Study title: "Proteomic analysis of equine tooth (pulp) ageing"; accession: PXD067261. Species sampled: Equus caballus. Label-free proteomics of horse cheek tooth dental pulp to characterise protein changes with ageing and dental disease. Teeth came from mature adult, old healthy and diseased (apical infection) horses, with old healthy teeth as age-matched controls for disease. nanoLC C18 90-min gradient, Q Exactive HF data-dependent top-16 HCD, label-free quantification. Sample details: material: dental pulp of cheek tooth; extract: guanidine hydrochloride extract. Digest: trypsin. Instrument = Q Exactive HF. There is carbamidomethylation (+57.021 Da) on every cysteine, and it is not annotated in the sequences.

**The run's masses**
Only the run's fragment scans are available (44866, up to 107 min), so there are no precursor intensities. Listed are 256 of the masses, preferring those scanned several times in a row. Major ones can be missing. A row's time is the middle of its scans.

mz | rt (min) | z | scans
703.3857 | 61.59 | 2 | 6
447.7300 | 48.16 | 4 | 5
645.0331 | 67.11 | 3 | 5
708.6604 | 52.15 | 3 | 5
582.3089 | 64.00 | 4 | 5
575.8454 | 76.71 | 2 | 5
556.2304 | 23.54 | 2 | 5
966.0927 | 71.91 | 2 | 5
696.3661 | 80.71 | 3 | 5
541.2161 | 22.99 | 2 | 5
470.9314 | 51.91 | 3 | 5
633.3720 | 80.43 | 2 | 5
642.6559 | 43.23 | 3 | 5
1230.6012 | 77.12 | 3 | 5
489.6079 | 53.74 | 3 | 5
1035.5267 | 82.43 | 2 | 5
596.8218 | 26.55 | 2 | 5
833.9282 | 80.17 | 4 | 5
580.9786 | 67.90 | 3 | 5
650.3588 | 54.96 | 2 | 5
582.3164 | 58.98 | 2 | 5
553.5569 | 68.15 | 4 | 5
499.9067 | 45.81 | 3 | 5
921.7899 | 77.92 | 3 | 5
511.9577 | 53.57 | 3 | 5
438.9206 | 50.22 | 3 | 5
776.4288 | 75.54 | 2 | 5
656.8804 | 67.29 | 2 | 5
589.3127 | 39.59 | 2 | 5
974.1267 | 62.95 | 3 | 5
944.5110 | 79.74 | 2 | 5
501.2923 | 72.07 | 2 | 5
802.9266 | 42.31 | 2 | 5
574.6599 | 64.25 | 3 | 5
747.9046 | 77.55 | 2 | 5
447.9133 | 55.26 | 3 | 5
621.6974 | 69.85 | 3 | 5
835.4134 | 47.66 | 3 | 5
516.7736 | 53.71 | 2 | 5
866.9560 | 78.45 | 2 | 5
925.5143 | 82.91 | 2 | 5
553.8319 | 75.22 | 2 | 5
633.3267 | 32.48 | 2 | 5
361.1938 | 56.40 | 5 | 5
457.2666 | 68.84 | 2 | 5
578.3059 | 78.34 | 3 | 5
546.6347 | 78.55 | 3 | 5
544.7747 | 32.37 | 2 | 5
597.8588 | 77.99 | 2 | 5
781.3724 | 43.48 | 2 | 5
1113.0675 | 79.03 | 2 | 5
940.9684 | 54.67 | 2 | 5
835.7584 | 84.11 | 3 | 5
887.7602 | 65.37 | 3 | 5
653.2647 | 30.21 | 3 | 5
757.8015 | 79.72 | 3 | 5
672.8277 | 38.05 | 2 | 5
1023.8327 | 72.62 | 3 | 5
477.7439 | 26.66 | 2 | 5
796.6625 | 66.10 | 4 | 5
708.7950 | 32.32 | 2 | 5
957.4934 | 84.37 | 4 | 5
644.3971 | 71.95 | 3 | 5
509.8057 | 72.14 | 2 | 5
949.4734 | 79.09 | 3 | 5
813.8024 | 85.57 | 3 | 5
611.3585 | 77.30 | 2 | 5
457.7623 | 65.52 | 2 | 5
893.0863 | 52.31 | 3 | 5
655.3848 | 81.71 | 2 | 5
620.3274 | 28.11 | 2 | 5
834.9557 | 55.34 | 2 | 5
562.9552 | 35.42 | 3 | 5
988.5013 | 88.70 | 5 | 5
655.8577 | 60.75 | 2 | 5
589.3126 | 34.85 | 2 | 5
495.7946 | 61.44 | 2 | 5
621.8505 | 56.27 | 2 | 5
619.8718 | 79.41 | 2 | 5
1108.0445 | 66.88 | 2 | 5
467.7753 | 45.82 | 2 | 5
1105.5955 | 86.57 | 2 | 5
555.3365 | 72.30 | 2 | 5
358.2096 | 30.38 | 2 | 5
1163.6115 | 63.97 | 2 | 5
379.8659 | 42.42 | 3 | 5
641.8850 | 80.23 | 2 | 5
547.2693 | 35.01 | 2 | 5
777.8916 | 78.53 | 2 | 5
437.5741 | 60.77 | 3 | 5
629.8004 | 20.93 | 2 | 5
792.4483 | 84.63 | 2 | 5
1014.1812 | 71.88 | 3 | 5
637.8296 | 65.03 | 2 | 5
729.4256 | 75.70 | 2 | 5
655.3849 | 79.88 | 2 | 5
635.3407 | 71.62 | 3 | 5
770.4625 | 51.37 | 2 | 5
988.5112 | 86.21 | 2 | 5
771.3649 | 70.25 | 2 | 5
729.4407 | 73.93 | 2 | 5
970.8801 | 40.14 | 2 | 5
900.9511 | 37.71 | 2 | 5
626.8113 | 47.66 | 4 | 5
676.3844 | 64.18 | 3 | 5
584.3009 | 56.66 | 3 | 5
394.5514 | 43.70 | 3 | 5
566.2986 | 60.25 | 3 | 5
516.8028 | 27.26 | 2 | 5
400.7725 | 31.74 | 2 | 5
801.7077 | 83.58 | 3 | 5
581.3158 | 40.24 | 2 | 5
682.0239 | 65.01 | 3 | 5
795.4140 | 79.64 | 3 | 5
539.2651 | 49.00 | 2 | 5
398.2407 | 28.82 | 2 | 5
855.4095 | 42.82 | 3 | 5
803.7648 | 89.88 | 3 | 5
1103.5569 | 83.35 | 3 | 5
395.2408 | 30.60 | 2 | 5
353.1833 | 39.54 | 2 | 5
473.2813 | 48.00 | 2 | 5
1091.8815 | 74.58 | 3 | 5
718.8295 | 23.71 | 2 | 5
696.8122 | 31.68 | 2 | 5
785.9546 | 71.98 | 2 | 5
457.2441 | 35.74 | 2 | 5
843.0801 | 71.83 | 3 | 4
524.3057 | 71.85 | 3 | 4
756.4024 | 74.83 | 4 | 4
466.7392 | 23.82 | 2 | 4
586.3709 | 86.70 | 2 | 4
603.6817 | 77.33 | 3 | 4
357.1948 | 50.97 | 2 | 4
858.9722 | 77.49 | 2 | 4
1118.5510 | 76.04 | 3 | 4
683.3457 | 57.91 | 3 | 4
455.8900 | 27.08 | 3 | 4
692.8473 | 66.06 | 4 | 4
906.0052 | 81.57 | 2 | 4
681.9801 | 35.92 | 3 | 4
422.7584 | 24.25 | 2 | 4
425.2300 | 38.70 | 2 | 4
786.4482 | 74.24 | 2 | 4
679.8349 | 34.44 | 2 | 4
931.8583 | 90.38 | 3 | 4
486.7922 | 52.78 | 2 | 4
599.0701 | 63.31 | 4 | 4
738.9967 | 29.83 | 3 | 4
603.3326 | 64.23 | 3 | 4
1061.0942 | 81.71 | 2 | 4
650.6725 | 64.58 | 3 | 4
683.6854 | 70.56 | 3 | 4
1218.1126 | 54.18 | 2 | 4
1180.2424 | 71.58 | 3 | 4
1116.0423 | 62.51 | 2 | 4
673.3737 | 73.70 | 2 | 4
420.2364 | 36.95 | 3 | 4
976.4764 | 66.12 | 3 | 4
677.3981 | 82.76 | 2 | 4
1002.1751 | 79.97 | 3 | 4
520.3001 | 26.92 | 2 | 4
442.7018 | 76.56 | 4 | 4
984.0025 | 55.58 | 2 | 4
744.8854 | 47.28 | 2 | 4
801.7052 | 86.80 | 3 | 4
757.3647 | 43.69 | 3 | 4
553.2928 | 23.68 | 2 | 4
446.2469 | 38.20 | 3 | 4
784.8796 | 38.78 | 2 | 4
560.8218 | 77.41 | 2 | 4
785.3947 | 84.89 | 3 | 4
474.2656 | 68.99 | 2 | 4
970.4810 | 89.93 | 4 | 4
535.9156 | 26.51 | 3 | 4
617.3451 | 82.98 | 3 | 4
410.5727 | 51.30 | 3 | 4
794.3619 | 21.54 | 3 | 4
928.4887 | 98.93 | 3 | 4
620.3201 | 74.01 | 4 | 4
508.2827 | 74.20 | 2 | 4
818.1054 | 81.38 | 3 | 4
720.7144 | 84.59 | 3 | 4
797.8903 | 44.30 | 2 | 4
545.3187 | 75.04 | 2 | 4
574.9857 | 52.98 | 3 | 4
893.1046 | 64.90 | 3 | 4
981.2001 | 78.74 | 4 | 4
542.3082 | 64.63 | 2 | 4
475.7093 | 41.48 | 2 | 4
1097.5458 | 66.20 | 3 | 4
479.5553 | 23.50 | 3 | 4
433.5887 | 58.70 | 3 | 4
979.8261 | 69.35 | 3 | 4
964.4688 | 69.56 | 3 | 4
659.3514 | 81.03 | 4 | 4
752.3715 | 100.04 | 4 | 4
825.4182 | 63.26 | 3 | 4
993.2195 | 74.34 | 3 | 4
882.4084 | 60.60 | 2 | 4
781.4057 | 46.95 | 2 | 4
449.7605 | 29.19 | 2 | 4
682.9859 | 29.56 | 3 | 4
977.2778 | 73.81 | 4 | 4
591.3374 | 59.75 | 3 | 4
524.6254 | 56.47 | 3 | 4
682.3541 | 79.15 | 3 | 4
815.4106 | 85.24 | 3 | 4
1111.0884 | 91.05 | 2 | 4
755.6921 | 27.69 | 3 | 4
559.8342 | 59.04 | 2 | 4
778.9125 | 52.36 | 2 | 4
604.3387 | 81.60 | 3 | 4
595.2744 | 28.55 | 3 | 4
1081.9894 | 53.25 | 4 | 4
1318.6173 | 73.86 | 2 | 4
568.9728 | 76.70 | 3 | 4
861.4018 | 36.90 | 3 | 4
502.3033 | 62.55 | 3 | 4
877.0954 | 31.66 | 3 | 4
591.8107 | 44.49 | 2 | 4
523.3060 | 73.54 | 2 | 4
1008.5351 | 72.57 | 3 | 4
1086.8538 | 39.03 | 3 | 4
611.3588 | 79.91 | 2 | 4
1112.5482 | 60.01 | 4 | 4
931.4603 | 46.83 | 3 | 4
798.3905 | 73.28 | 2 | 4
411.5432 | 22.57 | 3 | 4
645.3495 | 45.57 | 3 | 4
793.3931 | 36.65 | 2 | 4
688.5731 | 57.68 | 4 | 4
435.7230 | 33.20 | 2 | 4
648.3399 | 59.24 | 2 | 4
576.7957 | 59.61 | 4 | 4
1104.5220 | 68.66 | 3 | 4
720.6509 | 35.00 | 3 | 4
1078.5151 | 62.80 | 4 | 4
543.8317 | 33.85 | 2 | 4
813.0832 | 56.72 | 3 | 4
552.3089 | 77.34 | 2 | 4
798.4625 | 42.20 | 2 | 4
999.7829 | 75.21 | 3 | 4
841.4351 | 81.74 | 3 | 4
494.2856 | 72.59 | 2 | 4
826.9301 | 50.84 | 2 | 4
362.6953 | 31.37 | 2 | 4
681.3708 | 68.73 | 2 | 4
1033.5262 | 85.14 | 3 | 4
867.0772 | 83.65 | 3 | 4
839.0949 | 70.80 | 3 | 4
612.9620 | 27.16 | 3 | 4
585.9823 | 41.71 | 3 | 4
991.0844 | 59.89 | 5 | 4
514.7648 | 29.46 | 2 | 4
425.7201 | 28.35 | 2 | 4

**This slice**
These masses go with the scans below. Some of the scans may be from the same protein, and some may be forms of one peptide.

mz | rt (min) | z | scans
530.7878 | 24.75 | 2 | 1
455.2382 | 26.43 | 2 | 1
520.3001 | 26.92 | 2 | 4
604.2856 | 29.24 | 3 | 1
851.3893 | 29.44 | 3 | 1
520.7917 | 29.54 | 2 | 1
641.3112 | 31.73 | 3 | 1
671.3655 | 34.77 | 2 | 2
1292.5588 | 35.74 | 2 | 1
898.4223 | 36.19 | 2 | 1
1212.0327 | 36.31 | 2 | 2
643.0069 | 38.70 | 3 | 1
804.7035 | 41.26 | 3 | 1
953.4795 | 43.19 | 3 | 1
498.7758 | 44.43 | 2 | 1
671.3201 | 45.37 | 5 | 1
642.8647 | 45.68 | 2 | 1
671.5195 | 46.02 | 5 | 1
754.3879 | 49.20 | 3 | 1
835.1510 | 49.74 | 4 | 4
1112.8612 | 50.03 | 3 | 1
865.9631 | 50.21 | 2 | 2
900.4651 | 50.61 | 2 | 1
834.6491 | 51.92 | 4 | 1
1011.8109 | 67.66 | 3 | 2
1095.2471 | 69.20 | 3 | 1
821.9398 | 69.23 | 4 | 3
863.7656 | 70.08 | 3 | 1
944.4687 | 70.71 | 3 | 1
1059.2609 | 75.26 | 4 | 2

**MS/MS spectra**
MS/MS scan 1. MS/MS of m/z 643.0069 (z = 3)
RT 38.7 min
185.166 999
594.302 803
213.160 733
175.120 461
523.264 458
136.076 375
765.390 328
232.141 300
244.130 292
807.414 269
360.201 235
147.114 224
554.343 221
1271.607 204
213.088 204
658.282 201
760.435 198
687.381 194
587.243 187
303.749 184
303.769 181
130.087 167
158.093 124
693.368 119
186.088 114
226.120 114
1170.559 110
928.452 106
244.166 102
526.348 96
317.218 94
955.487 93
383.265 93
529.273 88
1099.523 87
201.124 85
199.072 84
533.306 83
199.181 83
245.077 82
Peptide: VLVTDKTAEYNVAYGQR
Match confidence: 99%
From: Collagen alpha-1(VI) chain (COL6A1, A0A3Q2KM06)
Peak labels: 136.076 is Imm-Y | 158.093 is y1-NH3 | 175.120 is y1 | 185.166 is a2 | 186.088 is int(GQ) | 201.124 is int(VT) | 213.160 is b2 | 244.130 is int(DK) | 360.201 is y3 | 523.264 is y4 | 594.302 is y5 | 693.368 is y6 | 807.414 is y7 | 1099.523 is y9 | 1170.559 is y10 | 1271.607 is y11

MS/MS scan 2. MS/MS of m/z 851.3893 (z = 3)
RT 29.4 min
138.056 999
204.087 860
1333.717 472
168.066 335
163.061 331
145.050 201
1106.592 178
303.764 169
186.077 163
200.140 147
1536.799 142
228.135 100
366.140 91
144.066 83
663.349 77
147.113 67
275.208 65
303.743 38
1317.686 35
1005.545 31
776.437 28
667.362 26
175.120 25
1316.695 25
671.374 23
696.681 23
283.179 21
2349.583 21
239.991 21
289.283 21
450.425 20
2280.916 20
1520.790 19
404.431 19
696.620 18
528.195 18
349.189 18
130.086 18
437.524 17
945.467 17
Peptide: N[Glycan:HexNAc2Hex5]ITTQICIDKK via the M+2 peak
Match confidence: 90%
From: Collagen alpha-1(VI) chain (COL6A1, A0A3Q2KM06)
Peak labels: 130.086 is y1-NH3 | 138.056 is HexNAc fragment oxonium | 144.066 is HexNAc fragment oxonium | 147.113 is y1 | 168.066 is HexNAc-2H2O oxonium | 186.077 is HexNAc-H2O oxonium | 200.140 is a2 | 204.087 is HexNAc oxonium | 228.135 is b2 | 275.208 is y2 | 366.140 is HexHexNAc oxonium | 528.195 is Hex2HexNAc oxonium | 663.349 is y5 | 667.362 is Y0(2+) | 671.374 is b6 | 776.437 is y6 | 1005.545 is y8 | 1106.592 is y9 | 1333.717 is Y0 | 1536.799 is Y1

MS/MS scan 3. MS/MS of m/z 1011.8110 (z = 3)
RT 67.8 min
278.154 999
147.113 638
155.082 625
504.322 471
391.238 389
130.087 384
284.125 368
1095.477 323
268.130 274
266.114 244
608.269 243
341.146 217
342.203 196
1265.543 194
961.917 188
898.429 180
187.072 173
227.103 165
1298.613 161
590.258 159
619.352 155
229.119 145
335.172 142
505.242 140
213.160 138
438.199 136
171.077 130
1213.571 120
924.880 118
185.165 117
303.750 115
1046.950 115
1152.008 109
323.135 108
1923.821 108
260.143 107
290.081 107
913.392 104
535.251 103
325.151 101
Peptide: GPEGPP[Oxidation]GPP[Oxidation]GPP[Oxidation]GRPEMDECEILDIIMK
Match confidence: 10%
Other contenders: GPEGPP[Oxidation]GPP[Oxidation]GPPGRPEM[Oxidation]DECEILDIIMK - 10%; GPEGPP[Oxidation]GPPGPP[Oxidation]GRPEM[Oxidation]DECEILDIIMK - 10%
From: Collagen alpha-1(VI) chain (COL6A1, A0A3Q2KM06), if the peptide is right
Peak labels, assuming the first: 130.087 is y1-NH3 | 147.113 is y1 | 155.082 is b2 | 171.077 is int(P[Oxidation]G) | 187.072 is int(EG) | 227.103 is int(PE) | 229.119 is int(LD) | 260.143 is y2-H2O | 266.114 is b3-H2O | 268.130 is int(GPP[Oxidation]) | 278.154 is y2 | 284.125 is b3 | 290.081 is int(EC) | 323.135 is b4-H2O | 325.151 is int(GPP[Oxidation]G) | 341.146 is b4 | 342.203 is int(ILD) | 391.238 is y3 | 438.199 is b5 | 504.322 is y4 | 535.251 is int(PP[Oxidation]GPP[Oxidation]G) | 590.258 is b7-H2O | 608.269 is b7 | 619.352 is y5 | 1213.571 is y21(2+) | 1265.543 is b24(2+) | 1298.613 is b14

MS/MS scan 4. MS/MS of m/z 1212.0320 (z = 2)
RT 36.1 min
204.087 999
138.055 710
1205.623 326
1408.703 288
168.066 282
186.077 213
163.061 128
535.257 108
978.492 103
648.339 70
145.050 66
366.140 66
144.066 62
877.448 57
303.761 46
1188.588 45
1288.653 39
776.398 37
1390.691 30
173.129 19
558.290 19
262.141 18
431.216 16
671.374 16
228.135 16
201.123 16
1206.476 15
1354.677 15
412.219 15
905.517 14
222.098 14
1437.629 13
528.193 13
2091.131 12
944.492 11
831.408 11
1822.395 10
Peptide: N[Glycan:HexNAc2Hex5]ITTQICIDK via the M+1 peak
Match confidence: 90%
From: Collagen alpha-1(VI) chain (COL6A1, A0A3Q2KM06)
Peak labels: 138.055 is HexNAc fragment oxonium | 144.066 is HexNAc fragment oxonium | 168.066 is HexNAc-2H2O oxonium | 186.077 is HexNAc-H2O oxonium | 204.087 is HexNAc oxonium | 228.135 is b2 | 262.141 is y2 | 366.140 is HexHexNAc oxonium | 412.219 is b4-H2O | 528.193 is Hex2HexNAc oxonium | 535.257 is y4 | 558.290 is b5 | 648.339 is y5 | 671.374 is b6 | 776.398 is y6 | 831.408 is b7 | 877.448 is y7 | 944.492 is b8 | 978.492 is y8 | 1205.623 is Y0 | 1408.703 is Y1

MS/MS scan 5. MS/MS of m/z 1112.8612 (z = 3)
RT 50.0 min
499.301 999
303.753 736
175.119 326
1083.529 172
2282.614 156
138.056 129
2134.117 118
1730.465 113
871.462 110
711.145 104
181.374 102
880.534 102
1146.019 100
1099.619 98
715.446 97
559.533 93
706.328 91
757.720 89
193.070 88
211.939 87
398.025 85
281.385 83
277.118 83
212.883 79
Peptide: FEAGQSHAGVVQYSHNQMQEHVGLSDPNIR via the M+1 peak
Match confidence: 40%
Other contenders: FEAGQSHAGVVQYSHN[Deamidated]QMQEHVGLSDPNIR - 10%
From: Collagen alpha-1(VI) chain (COL6A1, A0A3Q2KM06), if the peptide is right
Peak labels, assuming the first: 175.119 is y1 | 277.118 is b2 | 499.301 is y4 | 871.462 is y8 | 1083.529 is b11

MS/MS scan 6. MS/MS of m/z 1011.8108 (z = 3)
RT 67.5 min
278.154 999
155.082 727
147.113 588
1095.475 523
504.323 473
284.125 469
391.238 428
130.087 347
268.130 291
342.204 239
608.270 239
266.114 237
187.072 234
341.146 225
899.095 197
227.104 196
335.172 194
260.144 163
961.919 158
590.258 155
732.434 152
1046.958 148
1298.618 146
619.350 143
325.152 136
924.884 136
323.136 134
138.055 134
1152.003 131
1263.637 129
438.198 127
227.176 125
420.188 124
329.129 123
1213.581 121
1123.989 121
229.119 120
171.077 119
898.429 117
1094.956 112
Peptide: GPEGPP[Oxidation]GPP[Oxidation]GPP[Oxidation]GRPEMDECEILDIIMK
Match confidence: 35%
Other contenders: GPEGPP[Oxidation]GPP[Oxidation]GPPGRPEM[Oxidation]DECEILDIIMK - 10%; GPEGPP[Oxidation]GPPGPP[Oxidation]GRPEM[Oxidation]DECEILDIIMK - 10%
From: Collagen alpha-1(VI) chain (COL6A1, A0A3Q2KM06), if the peptide is right
Peak labels, assuming the first: 130.087 is y1-NH3 | 147.113 is y1 | 155.082 is b2 | 171.077 is int(P[Oxidation]G) | 187.072 is int(EG) | 227.104 is int(PE) | 227.176 is int(IL) | 229.119 is int(LD) | 260.144 is y2-H2O | 266.114 is b3-H2O | 268.130 is int(GPP[Oxidation]) | 278.154 is y2 | 284.125 is b3 | 323.136 is b4-H2O | 325.152 is int(GPP[Oxidation]G) | 341.146 is b4 | 342.204 is int(ILD) | 391.238 is y3 | 420.188 is b5-H2O | 438.198 is b5 | 504.323 is y4 | 590.258 is b7-H2O | 608.270 is b7 | 619.350 is y5 | 732.434 is y6 | 1094.956 is b21(2+) | 1213.581 is y21(2+) | 1263.637 is y10 | 1298.618 is b14

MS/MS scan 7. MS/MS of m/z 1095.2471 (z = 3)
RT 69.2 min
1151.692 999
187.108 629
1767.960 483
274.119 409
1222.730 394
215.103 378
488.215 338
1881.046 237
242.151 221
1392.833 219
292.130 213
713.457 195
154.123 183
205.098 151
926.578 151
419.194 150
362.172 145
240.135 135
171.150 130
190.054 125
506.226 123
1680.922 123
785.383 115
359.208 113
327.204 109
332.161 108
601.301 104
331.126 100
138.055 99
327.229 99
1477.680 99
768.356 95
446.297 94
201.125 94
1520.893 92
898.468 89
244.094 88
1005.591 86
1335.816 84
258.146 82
Peptide: DVFGSIAGSDQLNVISCQGLAPQGRPGISLVK
Match confidence: 90%
From: Collagen alpha-1(VI) chain (COL6A1, A0A3Q2KM06)
Peak labels: 187.108 is a2 | 201.125 is int(SI) | 205.098 is int(FG) | 215.103 is b2 | 240.135 is int(GSI-H2O) | 242.151 is int(QL) | 244.094 is int(DQ) | 258.146 is int(GSI) | 274.119 is int(FGS-H2O) | 292.130 is int(FGS) | 327.204 is int(LNV) | 331.126 is int(SDQ) | 362.172 is b3 | 419.194 is b4 | 446.297 is y4 | 488.215 is b5-H2O | 506.226 is b5 | 601.301 is b6-H2O | 713.457 is y7 | 926.578 is y9 | 1151.692 is y11 | 1222.730 is y12 | 1335.816 is y13 | 1392.833 is y14 | 1520.893 is y15 | 1680.922 is y16 | 1767.960 is y17 | 1881.046 is y18

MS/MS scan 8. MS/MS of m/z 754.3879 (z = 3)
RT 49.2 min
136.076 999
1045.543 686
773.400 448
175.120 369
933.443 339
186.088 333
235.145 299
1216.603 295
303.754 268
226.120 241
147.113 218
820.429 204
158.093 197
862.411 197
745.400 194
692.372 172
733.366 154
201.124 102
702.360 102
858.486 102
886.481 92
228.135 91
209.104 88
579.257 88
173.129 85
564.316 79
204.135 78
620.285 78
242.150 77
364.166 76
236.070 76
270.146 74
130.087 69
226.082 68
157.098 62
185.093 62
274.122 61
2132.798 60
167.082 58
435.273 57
Peptide: IRETMAALQSDPQQQELFR
Match confidence: 99%
From: Very long-chain specific acyl-CoA dehydrogenase, mitochondrial (ACADVL, A0A3Q2H2J1)
Peak labels: 158.093 is y1-NH3 | 175.120 is y1 | 274.122 is int(MAA) | 435.273 is y3 | 564.316 is y4 | 692.372 is y5 | 702.360 is b6 | 745.400 is a7 | 773.400 is b7 | 820.429 is y6 | 858.486 is a8 | 886.481 is b8 | 1045.543 is y8 | 1216.603 is b11

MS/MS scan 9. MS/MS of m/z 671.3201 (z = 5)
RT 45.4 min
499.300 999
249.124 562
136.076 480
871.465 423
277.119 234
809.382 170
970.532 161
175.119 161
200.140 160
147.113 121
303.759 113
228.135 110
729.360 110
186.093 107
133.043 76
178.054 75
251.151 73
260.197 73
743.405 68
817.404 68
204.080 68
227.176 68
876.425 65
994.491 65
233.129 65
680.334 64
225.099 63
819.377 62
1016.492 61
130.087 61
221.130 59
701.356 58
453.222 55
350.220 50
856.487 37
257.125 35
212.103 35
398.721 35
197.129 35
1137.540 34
Peptide: FEAGQSHAGVVQYSHNQM[Oxidation]QEHVGLSDPNIR via the M+1 peak
Match confidence: 55%
From: Collagen alpha-1(VI) chain (COL6A1, A0A3Q2KM06), if the peptide is right
Peak labels: 136.076 is Imm-Y | 175.119 is y1 | 200.140 is int(VQ-CO) | 212.103 is int(PN) | 225.099 is int(SH) | 228.135 is int(VQ) | 249.124 is a2 | 257.125 is int(AGQ) | 277.119 is b2 | 398.721 is y7-H2O(2+) | 499.300 is y4 | 701.356 is y6 | 871.465 is y8 | 970.532 is y9

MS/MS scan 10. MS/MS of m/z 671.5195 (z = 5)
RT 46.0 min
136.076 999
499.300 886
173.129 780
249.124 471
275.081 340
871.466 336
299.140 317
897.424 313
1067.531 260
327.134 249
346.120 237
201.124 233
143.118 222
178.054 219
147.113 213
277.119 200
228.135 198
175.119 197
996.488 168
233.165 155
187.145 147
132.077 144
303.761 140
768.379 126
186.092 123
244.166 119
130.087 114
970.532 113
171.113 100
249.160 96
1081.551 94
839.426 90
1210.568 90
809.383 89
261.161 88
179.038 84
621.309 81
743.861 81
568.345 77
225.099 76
Peptide: FEAGQSHAGVVQYSHNQM[Oxidation]QEHVGLSDPNIR via the M+2 peak
Match confidence: 40%
Other contenders: FEAGQSHAGVVQYSHN[Deamidated]QM[Oxidation]QEHVGLSDPNIR via the M+1 peak - 5%
From: Collagen alpha-1(VI) chain (COL6A1, A0A3Q2KM06), if the peptide is right
Peak labels, assuming the first: 136.076 is Imm-Y | 175.119 is y1 | 228.135 is int(AGV) | 249.124 is a2 | 277.119 is b2 | 499.300 is y4 | 871.466 is y8 | 970.532 is y9

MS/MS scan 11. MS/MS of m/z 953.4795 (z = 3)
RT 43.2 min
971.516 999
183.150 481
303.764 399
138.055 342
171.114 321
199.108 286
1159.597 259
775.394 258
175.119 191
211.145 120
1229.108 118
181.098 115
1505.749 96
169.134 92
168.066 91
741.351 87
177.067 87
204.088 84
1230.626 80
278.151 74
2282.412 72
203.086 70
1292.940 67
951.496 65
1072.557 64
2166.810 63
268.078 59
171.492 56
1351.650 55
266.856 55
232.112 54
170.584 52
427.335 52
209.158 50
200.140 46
Peptide: MAPTPIPTRSPSDSSTASTPVTEQIER via the M+2 peak
Match confidence: 90%
From: Drebrin (DBN1, A0A9L0SBP6)
Peak labels: 175.119 is y1 | 203.086 is b2 | 775.394 is y6 | 971.516 is y8 | 1072.557 is y9 | 1159.597 is y10 | 1230.626 is y11 | 1351.650 is b13 | 1505.749 is y14

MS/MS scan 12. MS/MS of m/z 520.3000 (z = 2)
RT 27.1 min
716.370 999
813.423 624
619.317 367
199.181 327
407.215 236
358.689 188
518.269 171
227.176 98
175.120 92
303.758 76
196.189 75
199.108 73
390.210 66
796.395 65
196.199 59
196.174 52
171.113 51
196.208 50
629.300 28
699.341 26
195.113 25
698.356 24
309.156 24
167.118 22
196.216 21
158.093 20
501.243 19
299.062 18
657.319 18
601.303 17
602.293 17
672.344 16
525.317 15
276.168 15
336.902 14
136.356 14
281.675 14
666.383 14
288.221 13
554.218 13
Peptide: LLPPTQNTR
Match confidence: 99%
From: Collagen alpha-1(VI) chain (COL6A1, A0A3Q2KM06)
Peak labels: 158.093 is y1-NH3 | 167.118 is int(PP-CO) | 171.113 is int(PT-CO) | 175.120 is y1 | 195.113 is int(PP) | 199.108 is int(PT) | 199.181 is a2 | 227.176 is b2 | 276.168 is y2 | 358.689 is y6(2+) | 390.210 is y3 | 407.215 is y7(2+) | 501.243 is y4-NH3 | 518.269 is y4 | 601.303 is y5-H2O | 602.293 is y5-NH3 | 619.317 is y5 | 698.356 is y6-H2O | 699.341 is y6-NH3 | 716.370 is y6 | 796.395 is y7-NH3 | 813.423 is y7

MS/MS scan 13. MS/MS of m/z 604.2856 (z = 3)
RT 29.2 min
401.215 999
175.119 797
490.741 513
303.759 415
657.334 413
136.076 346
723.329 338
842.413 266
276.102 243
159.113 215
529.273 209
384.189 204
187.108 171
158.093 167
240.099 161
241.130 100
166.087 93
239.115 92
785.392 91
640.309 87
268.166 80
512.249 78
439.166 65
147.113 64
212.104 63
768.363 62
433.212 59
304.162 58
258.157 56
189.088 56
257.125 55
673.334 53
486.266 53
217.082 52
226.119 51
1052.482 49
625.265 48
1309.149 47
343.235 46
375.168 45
Peptide: VSVM[Oxidation]QYSGTGQQQPER
Match confidence: 99%
From: Collagen alpha-1(VI) chain (COL6A1, A0A3Q2KM06)
Peak labels: 136.076 is Imm-Y | 158.093 is y1-NH3 | 159.113 is a2 | 175.119 is y1 | 187.108 is b2 | 226.119 is int(QP) | 257.125 is int(QQ) | 268.166 is b3-H2O | 276.102 is int(M[Oxidation]Q) | 304.162 is y2 | 375.168 is int(VM[Oxidation]Q) | 384.189 is y3-NH3 | 401.215 is y3 | 433.212 is b4 | 439.166 is int(M[Oxidation]QY) | 512.249 is y4-NH3 | 529.273 is y4 | 640.309 is y5-NH3 | 657.334 is y5 | 768.363 is y6-NH3 | 785.392 is y6 | 842.413 is y7

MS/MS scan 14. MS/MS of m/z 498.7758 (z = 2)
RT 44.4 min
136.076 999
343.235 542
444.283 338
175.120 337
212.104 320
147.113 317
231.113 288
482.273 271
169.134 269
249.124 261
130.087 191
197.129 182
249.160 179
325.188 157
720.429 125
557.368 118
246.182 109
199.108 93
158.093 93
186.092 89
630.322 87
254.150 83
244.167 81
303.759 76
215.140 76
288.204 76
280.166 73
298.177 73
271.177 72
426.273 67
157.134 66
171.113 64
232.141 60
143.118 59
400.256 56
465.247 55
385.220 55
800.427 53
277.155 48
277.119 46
Peptide: EFYITPVK
Match confidence: 99%
From: Synaptopodin-2 (SYNPO2, F6QCJ5)
Peak labels: 130.087 is y1-NH3 | 136.076 is Imm-Y | 147.113 is y1 | 169.134 is int(PV-CO) | 171.113 is int(TP-CO) | 197.129 is int(PV) | 199.108 is int(TP) | 215.140 is int(IT) | 246.182 is y2 | 249.124 is a2 | 249.160 is int(YI-CO) | 277.119 is b2 | 277.155 is int(YI) | 280.166 is int(TPV-H2O) | 298.177 is int(TPV) | 343.235 is y3 | 426.273 is y4-H2O | 444.283 is y4 | 557.368 is y5 | 720.429 is y6

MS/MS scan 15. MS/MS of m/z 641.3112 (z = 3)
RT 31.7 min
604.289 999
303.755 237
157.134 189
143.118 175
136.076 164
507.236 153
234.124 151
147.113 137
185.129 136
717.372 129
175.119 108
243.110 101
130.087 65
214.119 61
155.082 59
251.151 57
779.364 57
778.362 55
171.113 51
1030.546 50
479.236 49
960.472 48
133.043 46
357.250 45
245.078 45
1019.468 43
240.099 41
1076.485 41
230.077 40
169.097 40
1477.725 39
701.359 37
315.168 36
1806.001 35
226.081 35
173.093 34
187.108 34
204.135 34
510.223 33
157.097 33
Peptide: VNAGHAGGGGPSNQLPGMSGR via the M+1 peak
Match confidence: 90%
From: Synaptopodin-2 (SYNPO2, F6QCJ5)
Peak labels: 155.082 is int(GP) | 175.119 is y1 | 214.119 is b2 | 243.110 is int(NQ) | 479.236 is b5 | 507.236 is y5 | 604.289 is y6 | 717.372 is y7 | 778.362 is b10 | 779.364 is b10 iso1 | 1076.485 is b13

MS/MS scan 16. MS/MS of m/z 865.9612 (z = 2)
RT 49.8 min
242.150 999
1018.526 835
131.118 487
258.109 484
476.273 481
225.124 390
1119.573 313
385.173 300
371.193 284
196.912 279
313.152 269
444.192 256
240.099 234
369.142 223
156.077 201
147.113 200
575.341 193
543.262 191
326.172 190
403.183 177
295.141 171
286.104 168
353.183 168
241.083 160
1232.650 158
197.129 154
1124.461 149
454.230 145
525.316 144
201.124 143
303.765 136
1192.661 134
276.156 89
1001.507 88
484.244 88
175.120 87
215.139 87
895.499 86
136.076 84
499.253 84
Peptide: LQEQLTPSQMVSLEK
Match confidence: 90%
From: Transcription factor A, mitochondrial (TFAM, A0A3Q2H4F5)
Peak labels: 147.113 is y1 | 197.129 is int(LT-H2O) | 201.124 is int(SL) | 215.139 is int(LT) | 225.124 is b2-NH3 | 240.099 is int(QE-H2O) | 242.150 is b2 | 258.109 is int(QE) | 276.156 is y2 | 295.141 is int(PSQ-H2O) | 313.152 is int(PSQ) | 353.183 is b3-H2O | 371.193 is b3 | 444.192 is int(PSQM) | 476.273 is y4 | 499.253 is b4 | 543.262 is int(PSQMV) | 575.341 is y5 | 1001.507 is y9-NH3 | 1018.526 is y9 | 1119.573 is y10 | 1232.650 is y11

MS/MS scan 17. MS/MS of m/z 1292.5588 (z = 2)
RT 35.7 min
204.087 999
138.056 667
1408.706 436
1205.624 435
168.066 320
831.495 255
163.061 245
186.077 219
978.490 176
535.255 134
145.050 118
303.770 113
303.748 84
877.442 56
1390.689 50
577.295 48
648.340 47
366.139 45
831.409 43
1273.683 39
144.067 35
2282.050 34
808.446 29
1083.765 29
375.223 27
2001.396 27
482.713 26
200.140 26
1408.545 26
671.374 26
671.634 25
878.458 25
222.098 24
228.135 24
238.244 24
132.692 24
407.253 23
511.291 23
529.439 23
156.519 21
Peptide: N[Glycan:HexNAc2Hex6]ITTQICIDK
Match confidence: 90%
From: Collagen alpha-1(VI) chain (COL6A1, A0A3Q2KM06)
Peak labels: 138.056 is HexNAc fragment oxonium | 144.067 is HexNAc fragment oxonium | 168.066 is HexNAc-2H2O oxonium | 186.077 is HexNAc-H2O oxonium | 200.140 is a2 | 204.087 is HexNAc oxonium | 228.135 is b2 | 366.139 is HexHexNAc oxonium | 375.223 is y3 | 535.255 is y4 | 648.340 is y5 | 671.374 is b6 | 831.409 is b7 | 877.442 is y7 | 978.490 is y8 | 1205.624 is Y0 | 1408.706 is Y1

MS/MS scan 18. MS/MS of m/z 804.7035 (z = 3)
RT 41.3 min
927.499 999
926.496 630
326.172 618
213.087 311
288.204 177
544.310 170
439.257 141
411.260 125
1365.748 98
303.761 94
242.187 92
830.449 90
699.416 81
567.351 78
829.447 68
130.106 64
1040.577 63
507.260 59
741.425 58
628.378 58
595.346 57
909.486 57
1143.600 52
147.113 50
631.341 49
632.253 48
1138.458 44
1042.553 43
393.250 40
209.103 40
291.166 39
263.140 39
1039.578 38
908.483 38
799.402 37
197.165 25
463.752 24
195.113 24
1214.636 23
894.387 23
Peptide: LKEQSIFGDQQDEEEETQMK
Match confidence: 90%
From: Drebrin (DBN1, A0A9L0SBP6)
Peak labels: 147.113 is y1 | 242.187 is b2 | 507.260 is y4 | 829.447 is b7-NH3 | 894.387 is y7 | 1138.458 is y9
Further peaks fit a co-eluting peptide: GDKESDPATINAATDLDAPKDLR [z=3] - 288.204 is y2 | 628.378 is y5 | 632.253 is b6 | 699.416 is y6 | 1042.553 is y9 | 1143.600 is y10 | 1214.636 is y11

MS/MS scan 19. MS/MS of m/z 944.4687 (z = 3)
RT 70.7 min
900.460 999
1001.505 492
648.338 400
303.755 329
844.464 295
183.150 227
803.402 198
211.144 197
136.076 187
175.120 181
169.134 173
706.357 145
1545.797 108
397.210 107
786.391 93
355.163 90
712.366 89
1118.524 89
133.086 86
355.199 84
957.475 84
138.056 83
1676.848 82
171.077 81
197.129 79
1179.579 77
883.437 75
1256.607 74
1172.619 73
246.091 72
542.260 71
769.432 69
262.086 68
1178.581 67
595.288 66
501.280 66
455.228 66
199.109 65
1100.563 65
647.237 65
Peptide: SMTSPIADFPAPPPYSAVTPPPEAFSR via the M+1 peak
Match confidence: 90%
From: Synaptopodin-2 (SYNPO2, F6QCJ5)
Peak labels: 136.076 is Imm-Y | 175.120 is y1 | 183.150 is int(PI-CO) | 199.109 is int(TP) | 211.144 is int(PI) | 397.210 is int(PIAD) | 455.228 is int(PPPY) | 542.260 is int(PPPYS) | 706.357 is y6 | 786.391 is y7-NH3 | 803.402 is y7 | 883.437 is y8-NH3 | 900.460 is y8 | 1001.505 is y9 | 1100.563 is y10 | 1118.524 is b11

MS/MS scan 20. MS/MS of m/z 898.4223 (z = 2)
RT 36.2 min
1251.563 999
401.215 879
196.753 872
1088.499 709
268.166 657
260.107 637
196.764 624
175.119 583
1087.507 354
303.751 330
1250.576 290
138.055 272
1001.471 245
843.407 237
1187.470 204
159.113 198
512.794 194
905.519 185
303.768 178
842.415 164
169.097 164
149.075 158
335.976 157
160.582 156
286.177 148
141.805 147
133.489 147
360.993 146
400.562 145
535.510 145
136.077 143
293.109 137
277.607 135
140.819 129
Peptide: VSVMQYSGTGQQQ[Deamidated]PER
Match confidence: 35%
Other contenders: VSVMQYSGTGQ[Deamidated]QQPER - 25%; VSVMQYSGTGQQ[Deamidated]QPER - 25%
From: Collagen alpha-1(VI) chain (COL6A1, A0A3Q2KM06)
Peak labels, assuming the first: 136.077 is Imm-Y | 159.113 is a2 | 169.097 is b2-H2O | 175.119 is y1 | 260.107 is int(MQ) | 268.166 is b3-H2O | 286.177 is b3 | 401.215 is y3 | 1001.471 is y9 | 1088.499 is y10 | 1251.563 is y11

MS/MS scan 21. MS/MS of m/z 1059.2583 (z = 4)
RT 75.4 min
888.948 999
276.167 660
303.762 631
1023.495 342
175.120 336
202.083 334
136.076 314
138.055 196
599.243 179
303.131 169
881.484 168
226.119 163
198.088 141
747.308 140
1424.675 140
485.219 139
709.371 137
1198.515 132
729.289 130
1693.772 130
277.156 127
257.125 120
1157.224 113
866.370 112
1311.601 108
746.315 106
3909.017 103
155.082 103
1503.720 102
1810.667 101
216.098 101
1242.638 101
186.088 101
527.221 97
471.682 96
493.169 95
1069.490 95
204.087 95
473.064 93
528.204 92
Peptide: SNTGGQAFPQCVFDHWQILPGDPFDSTSRPSQVVAETR via the M+2 peak
Match confidence: 55%
From: Elongation factor 2 (EEF2, F6UUS3), if the peptide is right
Peak labels: 155.082 is int(PG) | 175.120 is y1 | 186.088 is int(GQ) | 198.088 is int(NT-H2O) | 202.083 is b2 | 216.098 is int(NT) | 226.119 is int(PQ) | 257.125 is int(GQA) | 276.167 is y2 | 303.131 is b3 | 485.219 is int(PQCV) | 527.221 is b6-H2O | 528.204 is b6-NH3 | 599.243 is b7-NH3 | 709.371 is y13(2+) | 746.315 is b8-NH3 | 888.948 is y16(2+) | 1023.495 is y19(2+) | 1157.224 is y30(3+)

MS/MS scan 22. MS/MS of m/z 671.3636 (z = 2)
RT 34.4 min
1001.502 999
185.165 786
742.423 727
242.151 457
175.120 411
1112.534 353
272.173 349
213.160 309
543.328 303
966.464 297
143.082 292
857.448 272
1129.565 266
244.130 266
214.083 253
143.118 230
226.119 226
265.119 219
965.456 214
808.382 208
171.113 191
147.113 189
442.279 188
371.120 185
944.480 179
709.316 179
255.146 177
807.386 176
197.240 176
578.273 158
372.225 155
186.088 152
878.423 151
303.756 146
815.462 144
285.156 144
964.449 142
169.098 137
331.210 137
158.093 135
Peptide: VLQGSDAGATGLPR
Match confidence: 99%
From: Synaptopodin-2 (SYNPO2, F6QCJ5)
Peak labels: 143.118 is int(GL-CO) | 158.093 is y1-NH3 | 171.113 is int(GL) | 175.120 is y1 | 185.165 is a2 | 186.088 is int(QG) | 213.160 is b2 | 242.151 is int(LQ) | 255.146 is y2-NH3 | 272.173 is y2 | 442.279 is y4 | 543.328 is y5 | 742.423 is y8 | 857.448 is y9 | 944.480 is y10 | 1001.502 is y11 | 1112.534 is y12-NH3 | 1129.565 is y12

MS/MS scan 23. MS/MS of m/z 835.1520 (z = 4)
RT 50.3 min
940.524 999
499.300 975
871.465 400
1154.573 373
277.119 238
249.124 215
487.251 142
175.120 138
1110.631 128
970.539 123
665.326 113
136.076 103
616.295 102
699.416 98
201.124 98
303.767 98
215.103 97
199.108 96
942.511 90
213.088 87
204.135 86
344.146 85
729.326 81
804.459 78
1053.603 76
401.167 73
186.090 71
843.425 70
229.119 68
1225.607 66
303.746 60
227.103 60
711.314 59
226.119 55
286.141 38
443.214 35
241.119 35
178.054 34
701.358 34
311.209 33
Peptide: FEAGQSHAGVVQYSHNQMQEHVGLSDPNIR via the M+2 peak
Match confidence: 55%
From: Collagen alpha-1(VI) chain (COL6A1, A0A3Q2KM06), if the peptide is right
Peak labels: 136.076 is Imm-Y | 175.120 is y1 | 249.124 is a2 | 277.119 is b2 | 499.300 is y4 | 701.358 is y6 | 871.465 is y8 | 970.539 is y9

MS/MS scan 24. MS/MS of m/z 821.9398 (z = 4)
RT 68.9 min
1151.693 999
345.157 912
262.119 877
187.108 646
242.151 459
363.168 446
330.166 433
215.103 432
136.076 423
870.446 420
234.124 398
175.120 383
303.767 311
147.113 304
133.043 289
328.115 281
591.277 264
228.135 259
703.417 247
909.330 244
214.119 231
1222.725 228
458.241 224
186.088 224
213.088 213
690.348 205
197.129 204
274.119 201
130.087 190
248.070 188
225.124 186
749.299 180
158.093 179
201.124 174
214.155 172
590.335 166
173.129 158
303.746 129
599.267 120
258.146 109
Peptide: DVFGSIAGSDQLNVISCQGLAPQGRPGISLVK via the M+1 peak
Match confidence: 55%
From: Collagen alpha-1(VI) chain (COL6A1, A0A3Q2KM06), if the peptide is right
Peak labels: 130.087 is y1-NH3 | 133.043 is Imm-C(cam) | 147.113 is y1 | 187.108 is a2 | 215.103 is b2 | 242.151 is int(IAG) | 258.146 is int(GSI) | 690.348 is b7 | 1151.693 is y11 | 1222.725 is y12

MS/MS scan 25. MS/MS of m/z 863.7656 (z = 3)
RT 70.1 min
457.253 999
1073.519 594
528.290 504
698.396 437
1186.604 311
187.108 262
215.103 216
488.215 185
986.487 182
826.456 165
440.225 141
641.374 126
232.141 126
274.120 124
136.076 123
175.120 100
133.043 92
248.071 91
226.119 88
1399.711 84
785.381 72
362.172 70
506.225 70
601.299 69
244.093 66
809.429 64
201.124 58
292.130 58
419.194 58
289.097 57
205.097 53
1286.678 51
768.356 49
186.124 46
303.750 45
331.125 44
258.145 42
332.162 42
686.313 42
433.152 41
Against scan 7, this peptide measures about 694.44 Da lighter. Shared peaks include scan 7's b2, b3, b4 and b5. Shifted by that mass: that scan's y9 to 232.141 (y2 here), y11 to 457.253 (y4 here), y12 to 528.290 (y5 here), y13 to 641.374 (y6 here), y14 to 698.396 (y7 here).
Peptide: DVFGSIAGSDQLNVISCQGLAPQGR
Match confidence: 99%
From: Collagen alpha-1(VI) chain (COL6A1, A0A3Q2KM06)
Peak labels: 133.043 is Imm-C(cam) | 175.120 is y1 | 187.108 is a2 | 201.124 is int(SI) | 205.097 is int(FG) | 215.103 is b2 | 226.119 is int(PQ) | 232.141 is y2 | 244.093 is int(DQ) | 248.071 is int(SC) | 258.145 is int(GSI) | 274.120 is int(FGS-H2O) | 289.097 is int(CQ) | 292.130 is int(FGS) | 331.125 is int(SDQ) | 362.172 is b3 | 419.194 is b4 | 433.152 is int(SCQG) | 440.225 is y4-NH3 | 457.253 is y4 | 488.215 is b5-H2O | 506.225 is b5 | 528.290 is y5 | 601.299 is b6-H2O | 641.374 is y6 | 698.396 is y7 | 809.429 is y8-NH3 | 826.456 is y8 | 986.487 is y9 | 1073.519 is y10 | 1186.604 is y11 | 1399.711 is y13

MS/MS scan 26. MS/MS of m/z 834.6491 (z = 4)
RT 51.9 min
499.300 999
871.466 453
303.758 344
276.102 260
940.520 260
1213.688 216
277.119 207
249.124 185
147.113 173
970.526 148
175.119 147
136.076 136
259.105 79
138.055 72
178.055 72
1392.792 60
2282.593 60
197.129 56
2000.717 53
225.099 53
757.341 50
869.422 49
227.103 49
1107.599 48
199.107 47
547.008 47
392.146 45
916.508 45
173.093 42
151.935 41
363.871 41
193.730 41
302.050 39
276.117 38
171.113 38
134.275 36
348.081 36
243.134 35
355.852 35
Peptide: FEAGQSHAGVVQYSHNQMQEHVGLSDPNIR
Match confidence: 90%
From: Collagen alpha-1(VI) chain (COL6A1, A0A3Q2KM06)
Peak labels: 136.076 is Imm-Y | 171.113 is int(GL) | 175.119 is y1 | 225.099 is int(SH) | 249.124 is a2 | 277.119 is b2 | 499.300 is y4 | 869.422 is y15(2+) | 871.466 is y8 | 970.526 is y9 | 1107.599 is y10

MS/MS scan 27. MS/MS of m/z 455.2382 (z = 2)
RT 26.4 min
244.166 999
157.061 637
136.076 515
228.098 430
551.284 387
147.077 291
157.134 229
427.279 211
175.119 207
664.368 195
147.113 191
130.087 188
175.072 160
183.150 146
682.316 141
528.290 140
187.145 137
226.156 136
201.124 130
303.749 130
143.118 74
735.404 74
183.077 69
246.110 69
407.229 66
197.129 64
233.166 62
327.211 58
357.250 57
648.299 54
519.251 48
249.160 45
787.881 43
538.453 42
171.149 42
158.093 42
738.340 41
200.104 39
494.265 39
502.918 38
Peptide: SSALGSYPK
Match confidence: 99%
From: Transcription factor A, mitochondrial (TFAM, A0A3Q2H4F5)
Peak labels: 130.087 is y1-NH3 | 136.076 is Imm-Y | 147.077 is a2 | 147.113 is y1 | 157.061 is b2-H2O | 175.072 is b2 | 226.156 is y2-H2O | 228.098 is b3-H2O | 244.166 is y2 | 246.110 is b3 | 407.229 is y3 | 494.265 is y4 | 551.284 is y5 | 648.299 is b7-H2O | 664.368 is y6 | 735.404 is y7

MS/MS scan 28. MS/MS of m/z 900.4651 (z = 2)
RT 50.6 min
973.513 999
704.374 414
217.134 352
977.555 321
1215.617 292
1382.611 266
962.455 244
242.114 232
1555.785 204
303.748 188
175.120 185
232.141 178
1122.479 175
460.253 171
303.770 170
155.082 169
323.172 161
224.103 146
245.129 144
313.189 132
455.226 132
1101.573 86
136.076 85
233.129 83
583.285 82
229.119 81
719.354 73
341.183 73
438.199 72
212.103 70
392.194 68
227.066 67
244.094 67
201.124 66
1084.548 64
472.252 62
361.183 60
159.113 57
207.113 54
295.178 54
Peptide: PFPGSVNQPATPFSPTR
Match confidence: 90%
From: Synaptopodin-2 (SYNPO2, F6QCJ5)
Peak labels: 155.082 is int(PG) | 175.120 is y1 | 217.134 is a2 | 224.103 is int(PGS-H2O) | 242.114 is int(PGS) | 245.129 is b2 | 341.183 is int(PGSV) | 455.226 is int(PGSVN) | 460.253 is y4 | 583.285 is int(PGSVNQ) | 704.374 is y6 | 973.513 is y9 | 1084.548 is y10-NH3 | 1101.573 is y10 | 1215.617 is y11 | 1555.785 is y15

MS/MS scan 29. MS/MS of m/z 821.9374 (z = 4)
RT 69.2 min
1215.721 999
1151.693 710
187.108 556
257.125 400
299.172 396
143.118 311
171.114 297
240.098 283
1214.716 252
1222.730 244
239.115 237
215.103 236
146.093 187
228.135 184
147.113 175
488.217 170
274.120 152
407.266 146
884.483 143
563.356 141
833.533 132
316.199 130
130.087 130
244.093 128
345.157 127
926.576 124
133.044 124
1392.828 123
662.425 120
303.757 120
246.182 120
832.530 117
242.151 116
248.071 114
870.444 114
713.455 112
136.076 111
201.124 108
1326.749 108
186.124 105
Peptide: DVFGSIAGSDQLNVISCQGLAPQGRPGISLVK via the M+1 peak
Match confidence: 85%
From: Collagen alpha-1(VI) chain (COL6A1, A0A3Q2KM06)
Peak labels: 130.087 is y1-NH3 | 133.044 is Imm-C(cam) | 147.113 is y1 | 187.108 is a2 | 215.103 is b2 | 242.151 is int(IAG) | 246.182 is y2 | 299.172 is int(QGL) | 488.217 is b5-H2O | 713.455 is y7 | 884.483 is y17(2+) | 926.576 is y9 | 1151.693 is y11 | 1222.730 is y12 | 1392.828 is y14

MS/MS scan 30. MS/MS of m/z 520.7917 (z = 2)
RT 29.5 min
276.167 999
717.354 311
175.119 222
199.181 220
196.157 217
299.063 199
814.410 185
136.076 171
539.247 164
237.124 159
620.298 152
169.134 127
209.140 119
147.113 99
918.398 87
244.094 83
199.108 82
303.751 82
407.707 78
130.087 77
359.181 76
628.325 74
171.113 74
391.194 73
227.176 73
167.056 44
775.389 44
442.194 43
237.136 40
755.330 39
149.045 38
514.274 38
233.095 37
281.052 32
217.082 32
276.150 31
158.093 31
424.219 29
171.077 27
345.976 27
Relative to scan 12, this peptide measures about 0.98 Da heavier. Shared peaks include that scan's b2, y1 and y2. Shifted by that mass, divided by the ion's charge: scan 12's y3 to 391.194, y5 to 620.298, y6 to 717.354, y6(2+) to 359.181, y7 to 814.410.
Peptide: LLPPTQN[Deamidated]TR
Match confidence: 99%
From: Collagen alpha-1(VI) chain (COL6A1, A0A3Q2KM06)
Peak labels: 158.093 is y1-NH3 | 171.113 is int(PT-CO) | 175.119 is y1 | 199.108 is int(PT) | 199.181 is a2 | 217.082 is int(N[Deamidated]T) | 227.176 is b2 | 244.094 is int(QN[Deamidated]) | 276.167 is y2 | 359.181 is y6(2+) | 391.194 is y3 | 407.707 is y7(2+) | 424.219 is int(PPTQ) | 442.194 is int(PTQN[Deamidated]) | 539.247 is int(PPTQN[Deamidated]) | 620.298 is y5 | 717.354 is y6 | 814.410 is y7

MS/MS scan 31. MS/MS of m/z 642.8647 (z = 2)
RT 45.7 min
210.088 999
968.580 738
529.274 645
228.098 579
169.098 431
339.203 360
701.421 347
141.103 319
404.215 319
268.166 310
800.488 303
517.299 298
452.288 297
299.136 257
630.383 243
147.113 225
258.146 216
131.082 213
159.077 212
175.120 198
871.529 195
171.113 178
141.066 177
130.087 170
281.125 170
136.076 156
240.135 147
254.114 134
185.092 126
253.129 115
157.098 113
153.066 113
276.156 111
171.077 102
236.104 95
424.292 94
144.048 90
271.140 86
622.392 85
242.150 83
Peptide: GTSAPAVALLGAEK
Match confidence: 99%
From: Synaptopodin-2 (SYNPO2, F6QCJ5)
Peak labels: 130.087 is y1-NH3 | 131.082 is a2 | 141.066 is b2-H2O | 141.103 is int(AP-CO) | 147.113 is y1 | 159.077 is b2 | 169.098 is int(AP) | 171.113 is int(AV) | 228.098 is b3-H2O | 240.135 is int(APA) | 242.150 is int(AVA) | 258.146 is y2-H2O | 268.166 is int(PAV) | 276.156 is y2 | 299.136 is b4-H2O | 339.203 is int(APAV) | 404.215 is y4 | 452.288 is int(PAVAL) | 517.299 is y5 | 630.383 is y6 | 701.421 is y7 | 800.488 is y8 | 871.529 is y9 | 968.580 is y10

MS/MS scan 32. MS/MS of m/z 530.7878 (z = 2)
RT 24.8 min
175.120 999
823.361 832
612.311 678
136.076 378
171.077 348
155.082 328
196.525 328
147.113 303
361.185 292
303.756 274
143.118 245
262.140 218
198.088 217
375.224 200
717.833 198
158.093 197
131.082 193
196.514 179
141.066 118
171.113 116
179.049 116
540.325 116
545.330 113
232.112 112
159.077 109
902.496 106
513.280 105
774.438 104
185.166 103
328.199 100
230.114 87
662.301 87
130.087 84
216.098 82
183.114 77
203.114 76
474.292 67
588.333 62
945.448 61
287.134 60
Peptide: ASGATQAVLDK
Match confidence: 99%
From: Very long-chain specific acyl-CoA dehydrogenase, mitochondrial (ACADVL, A0A3Q2H2J1)
Peak labels: 130.087 is y1-NH3 | 131.082 is a2 | 141.066 is b2-H2O | 147.113 is y1 | 159.077 is b2 | 198.088 is b3-H2O | 216.098 is b3 | 230.114 is int(GAT) | 262.140 is y2 | 287.134 is b4 | 375.224 is y3 | 474.292 is y4 | 545.330 is y5 | 774.438 is y7 | 902.496 is y9

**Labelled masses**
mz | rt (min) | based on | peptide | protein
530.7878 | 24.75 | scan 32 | ASGATQAVLDK | ACADVL
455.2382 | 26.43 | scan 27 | SSALGSYPK | TFAM
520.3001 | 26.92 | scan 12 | LLPPTQNTR | COL6A1
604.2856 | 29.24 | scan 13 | VSVM[Oxidation]QYSGTGQQQPER | COL6A1
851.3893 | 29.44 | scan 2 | N[Glycan:HexNAc2Hex5]ITTQICIDKK via the M+2 peak | COL6A1
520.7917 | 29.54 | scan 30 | LLPPTQN[Deamidated]TR | COL6A1
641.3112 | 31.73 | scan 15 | VNAGHAGGGGPSNQLPGMSGR via the M+1 peak | SYNPO2
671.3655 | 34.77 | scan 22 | VLQGSDAGATGLPR | SYNPO2
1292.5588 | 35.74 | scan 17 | N[Glycan:HexNAc2Hex6]ITTQICIDK | COL6A1
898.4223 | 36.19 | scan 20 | VSVMQYSGTGQQQ[Deamidated]PER (site uncertain) | COL6A1
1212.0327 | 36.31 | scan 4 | N[Glycan:HexNAc2Hex5]ITTQICIDK via the M+1 peak | COL6A1
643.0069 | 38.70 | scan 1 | VLVTDKTAEYNVAYGQR | COL6A1
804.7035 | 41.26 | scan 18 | LKEQSIFGDQQDEEEETQMK | DBN1
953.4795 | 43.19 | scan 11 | MAPTPIPTRSPSDSSTASTPVTEQIER via the M+2 peak | DBN1
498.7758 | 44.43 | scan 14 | EFYITPVK | SYNPO2
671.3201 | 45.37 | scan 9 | FEAGQSHAGVVQYSHNQM[Oxidation]QEHVGLSDPNIR via the M+1 peak (uncertain) | COL6A1, if the peptide is right
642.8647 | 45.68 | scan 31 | GTSAPAVALLGAEK | SYNPO2
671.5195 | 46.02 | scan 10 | FEAGQSHAGVVQYSHNQM[Oxidation]QEHVGLSDPNIR via the M+2 peak (only a guess) | COL6A1, if the peptide is right
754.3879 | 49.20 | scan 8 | IRETMAALQSDPQQQELFR | ACADVL
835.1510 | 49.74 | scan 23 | FEAGQSHAGVVQYSHNQMQEHVGLSDPNIR via the M+2 peak (uncertain) | COL6A1, if the peptide is right
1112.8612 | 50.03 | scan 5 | FEAGQSHAGVVQYSHNQMQEHVGLSDPNIR via the M+1 peak (only a guess) | COL6A1, if the peptide is right
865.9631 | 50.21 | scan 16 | LQEQLTPSQMVSLEK | TFAM
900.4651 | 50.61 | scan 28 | PFPGSVNQPATPFSPTR | SYNPO2
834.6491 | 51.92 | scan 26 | FEAGQSHAGVVQYSHNQMQEHVGLSDPNIR | COL6A1
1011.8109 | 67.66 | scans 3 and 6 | GPEGPP[Oxidation]GPP[Oxidation]GPP[Oxidation]GRPEMDECEILDIIMK (only a guess) | COL6A1, if the peptide is right
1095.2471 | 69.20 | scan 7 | DVFGSIAGSDQLNVISCQGLAPQGRPGISLVK | COL6A1
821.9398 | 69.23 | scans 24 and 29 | DVFGSIAGSDQLNVISCQGLAPQGRPGISLVK via the M+1 peak | COL6A1
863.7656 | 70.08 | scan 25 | DVFGSIAGSDQLNVISCQGLAPQGR | COL6A1
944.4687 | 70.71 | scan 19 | SMTSPIADFPAPPPYSAVTPPPEAFSR via the M+1 peak | SYNPO2
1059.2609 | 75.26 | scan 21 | SNTGGQAFPQCVFDHWQILPGDPFDSTSRPSQVVAETR via the M+2 peak (uncertain) | EEF2, if the peptide is right

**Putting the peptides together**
- Scans 1, 2, 4, 7, 12, 13, 17, 20, 25, 26, 29 and 30: 8 peptides of Collagen alpha-1(VI) chain (COL6A1, A0A3Q2KM06). These scans cover residues 653-682, 714-722, 758-789, 803-813, 872-887 and 984-1000 of its 1027 residues. Scans 3, 5, 6, 9, 10, 23 and 24 may belong here too.
- Scans 8 and 32: 2 peptides of Very long-chain specific acyl-CoA dehydrogenase, mitochondrial (ACADVL, A0A3Q2H2J1). These scans cover residues 41-51 and 702-720 of its 743 residues.
- Scans 11 and 18: 2 peptides of Drebrin (DBN1, A0A9L0SBP6). These scans cover residues 361-380 and 438-464 of its 770 residues.
- Scans 14, 15, 19, 22, 28 and 31: 6 peptides of Synaptopodin-2 (SYNPO2, F6QCJ5). These scans cover residues 130-137, 210-223, 270-283, 591-634 and 851-871 of its 1264 residues.
- Scans 16 and 27: 2 peptides of Transcription factor A, mitochondrial (TFAM, A0A3Q2H4F5). These scans cover residues 83-91 and 157-171 of its 286 residues.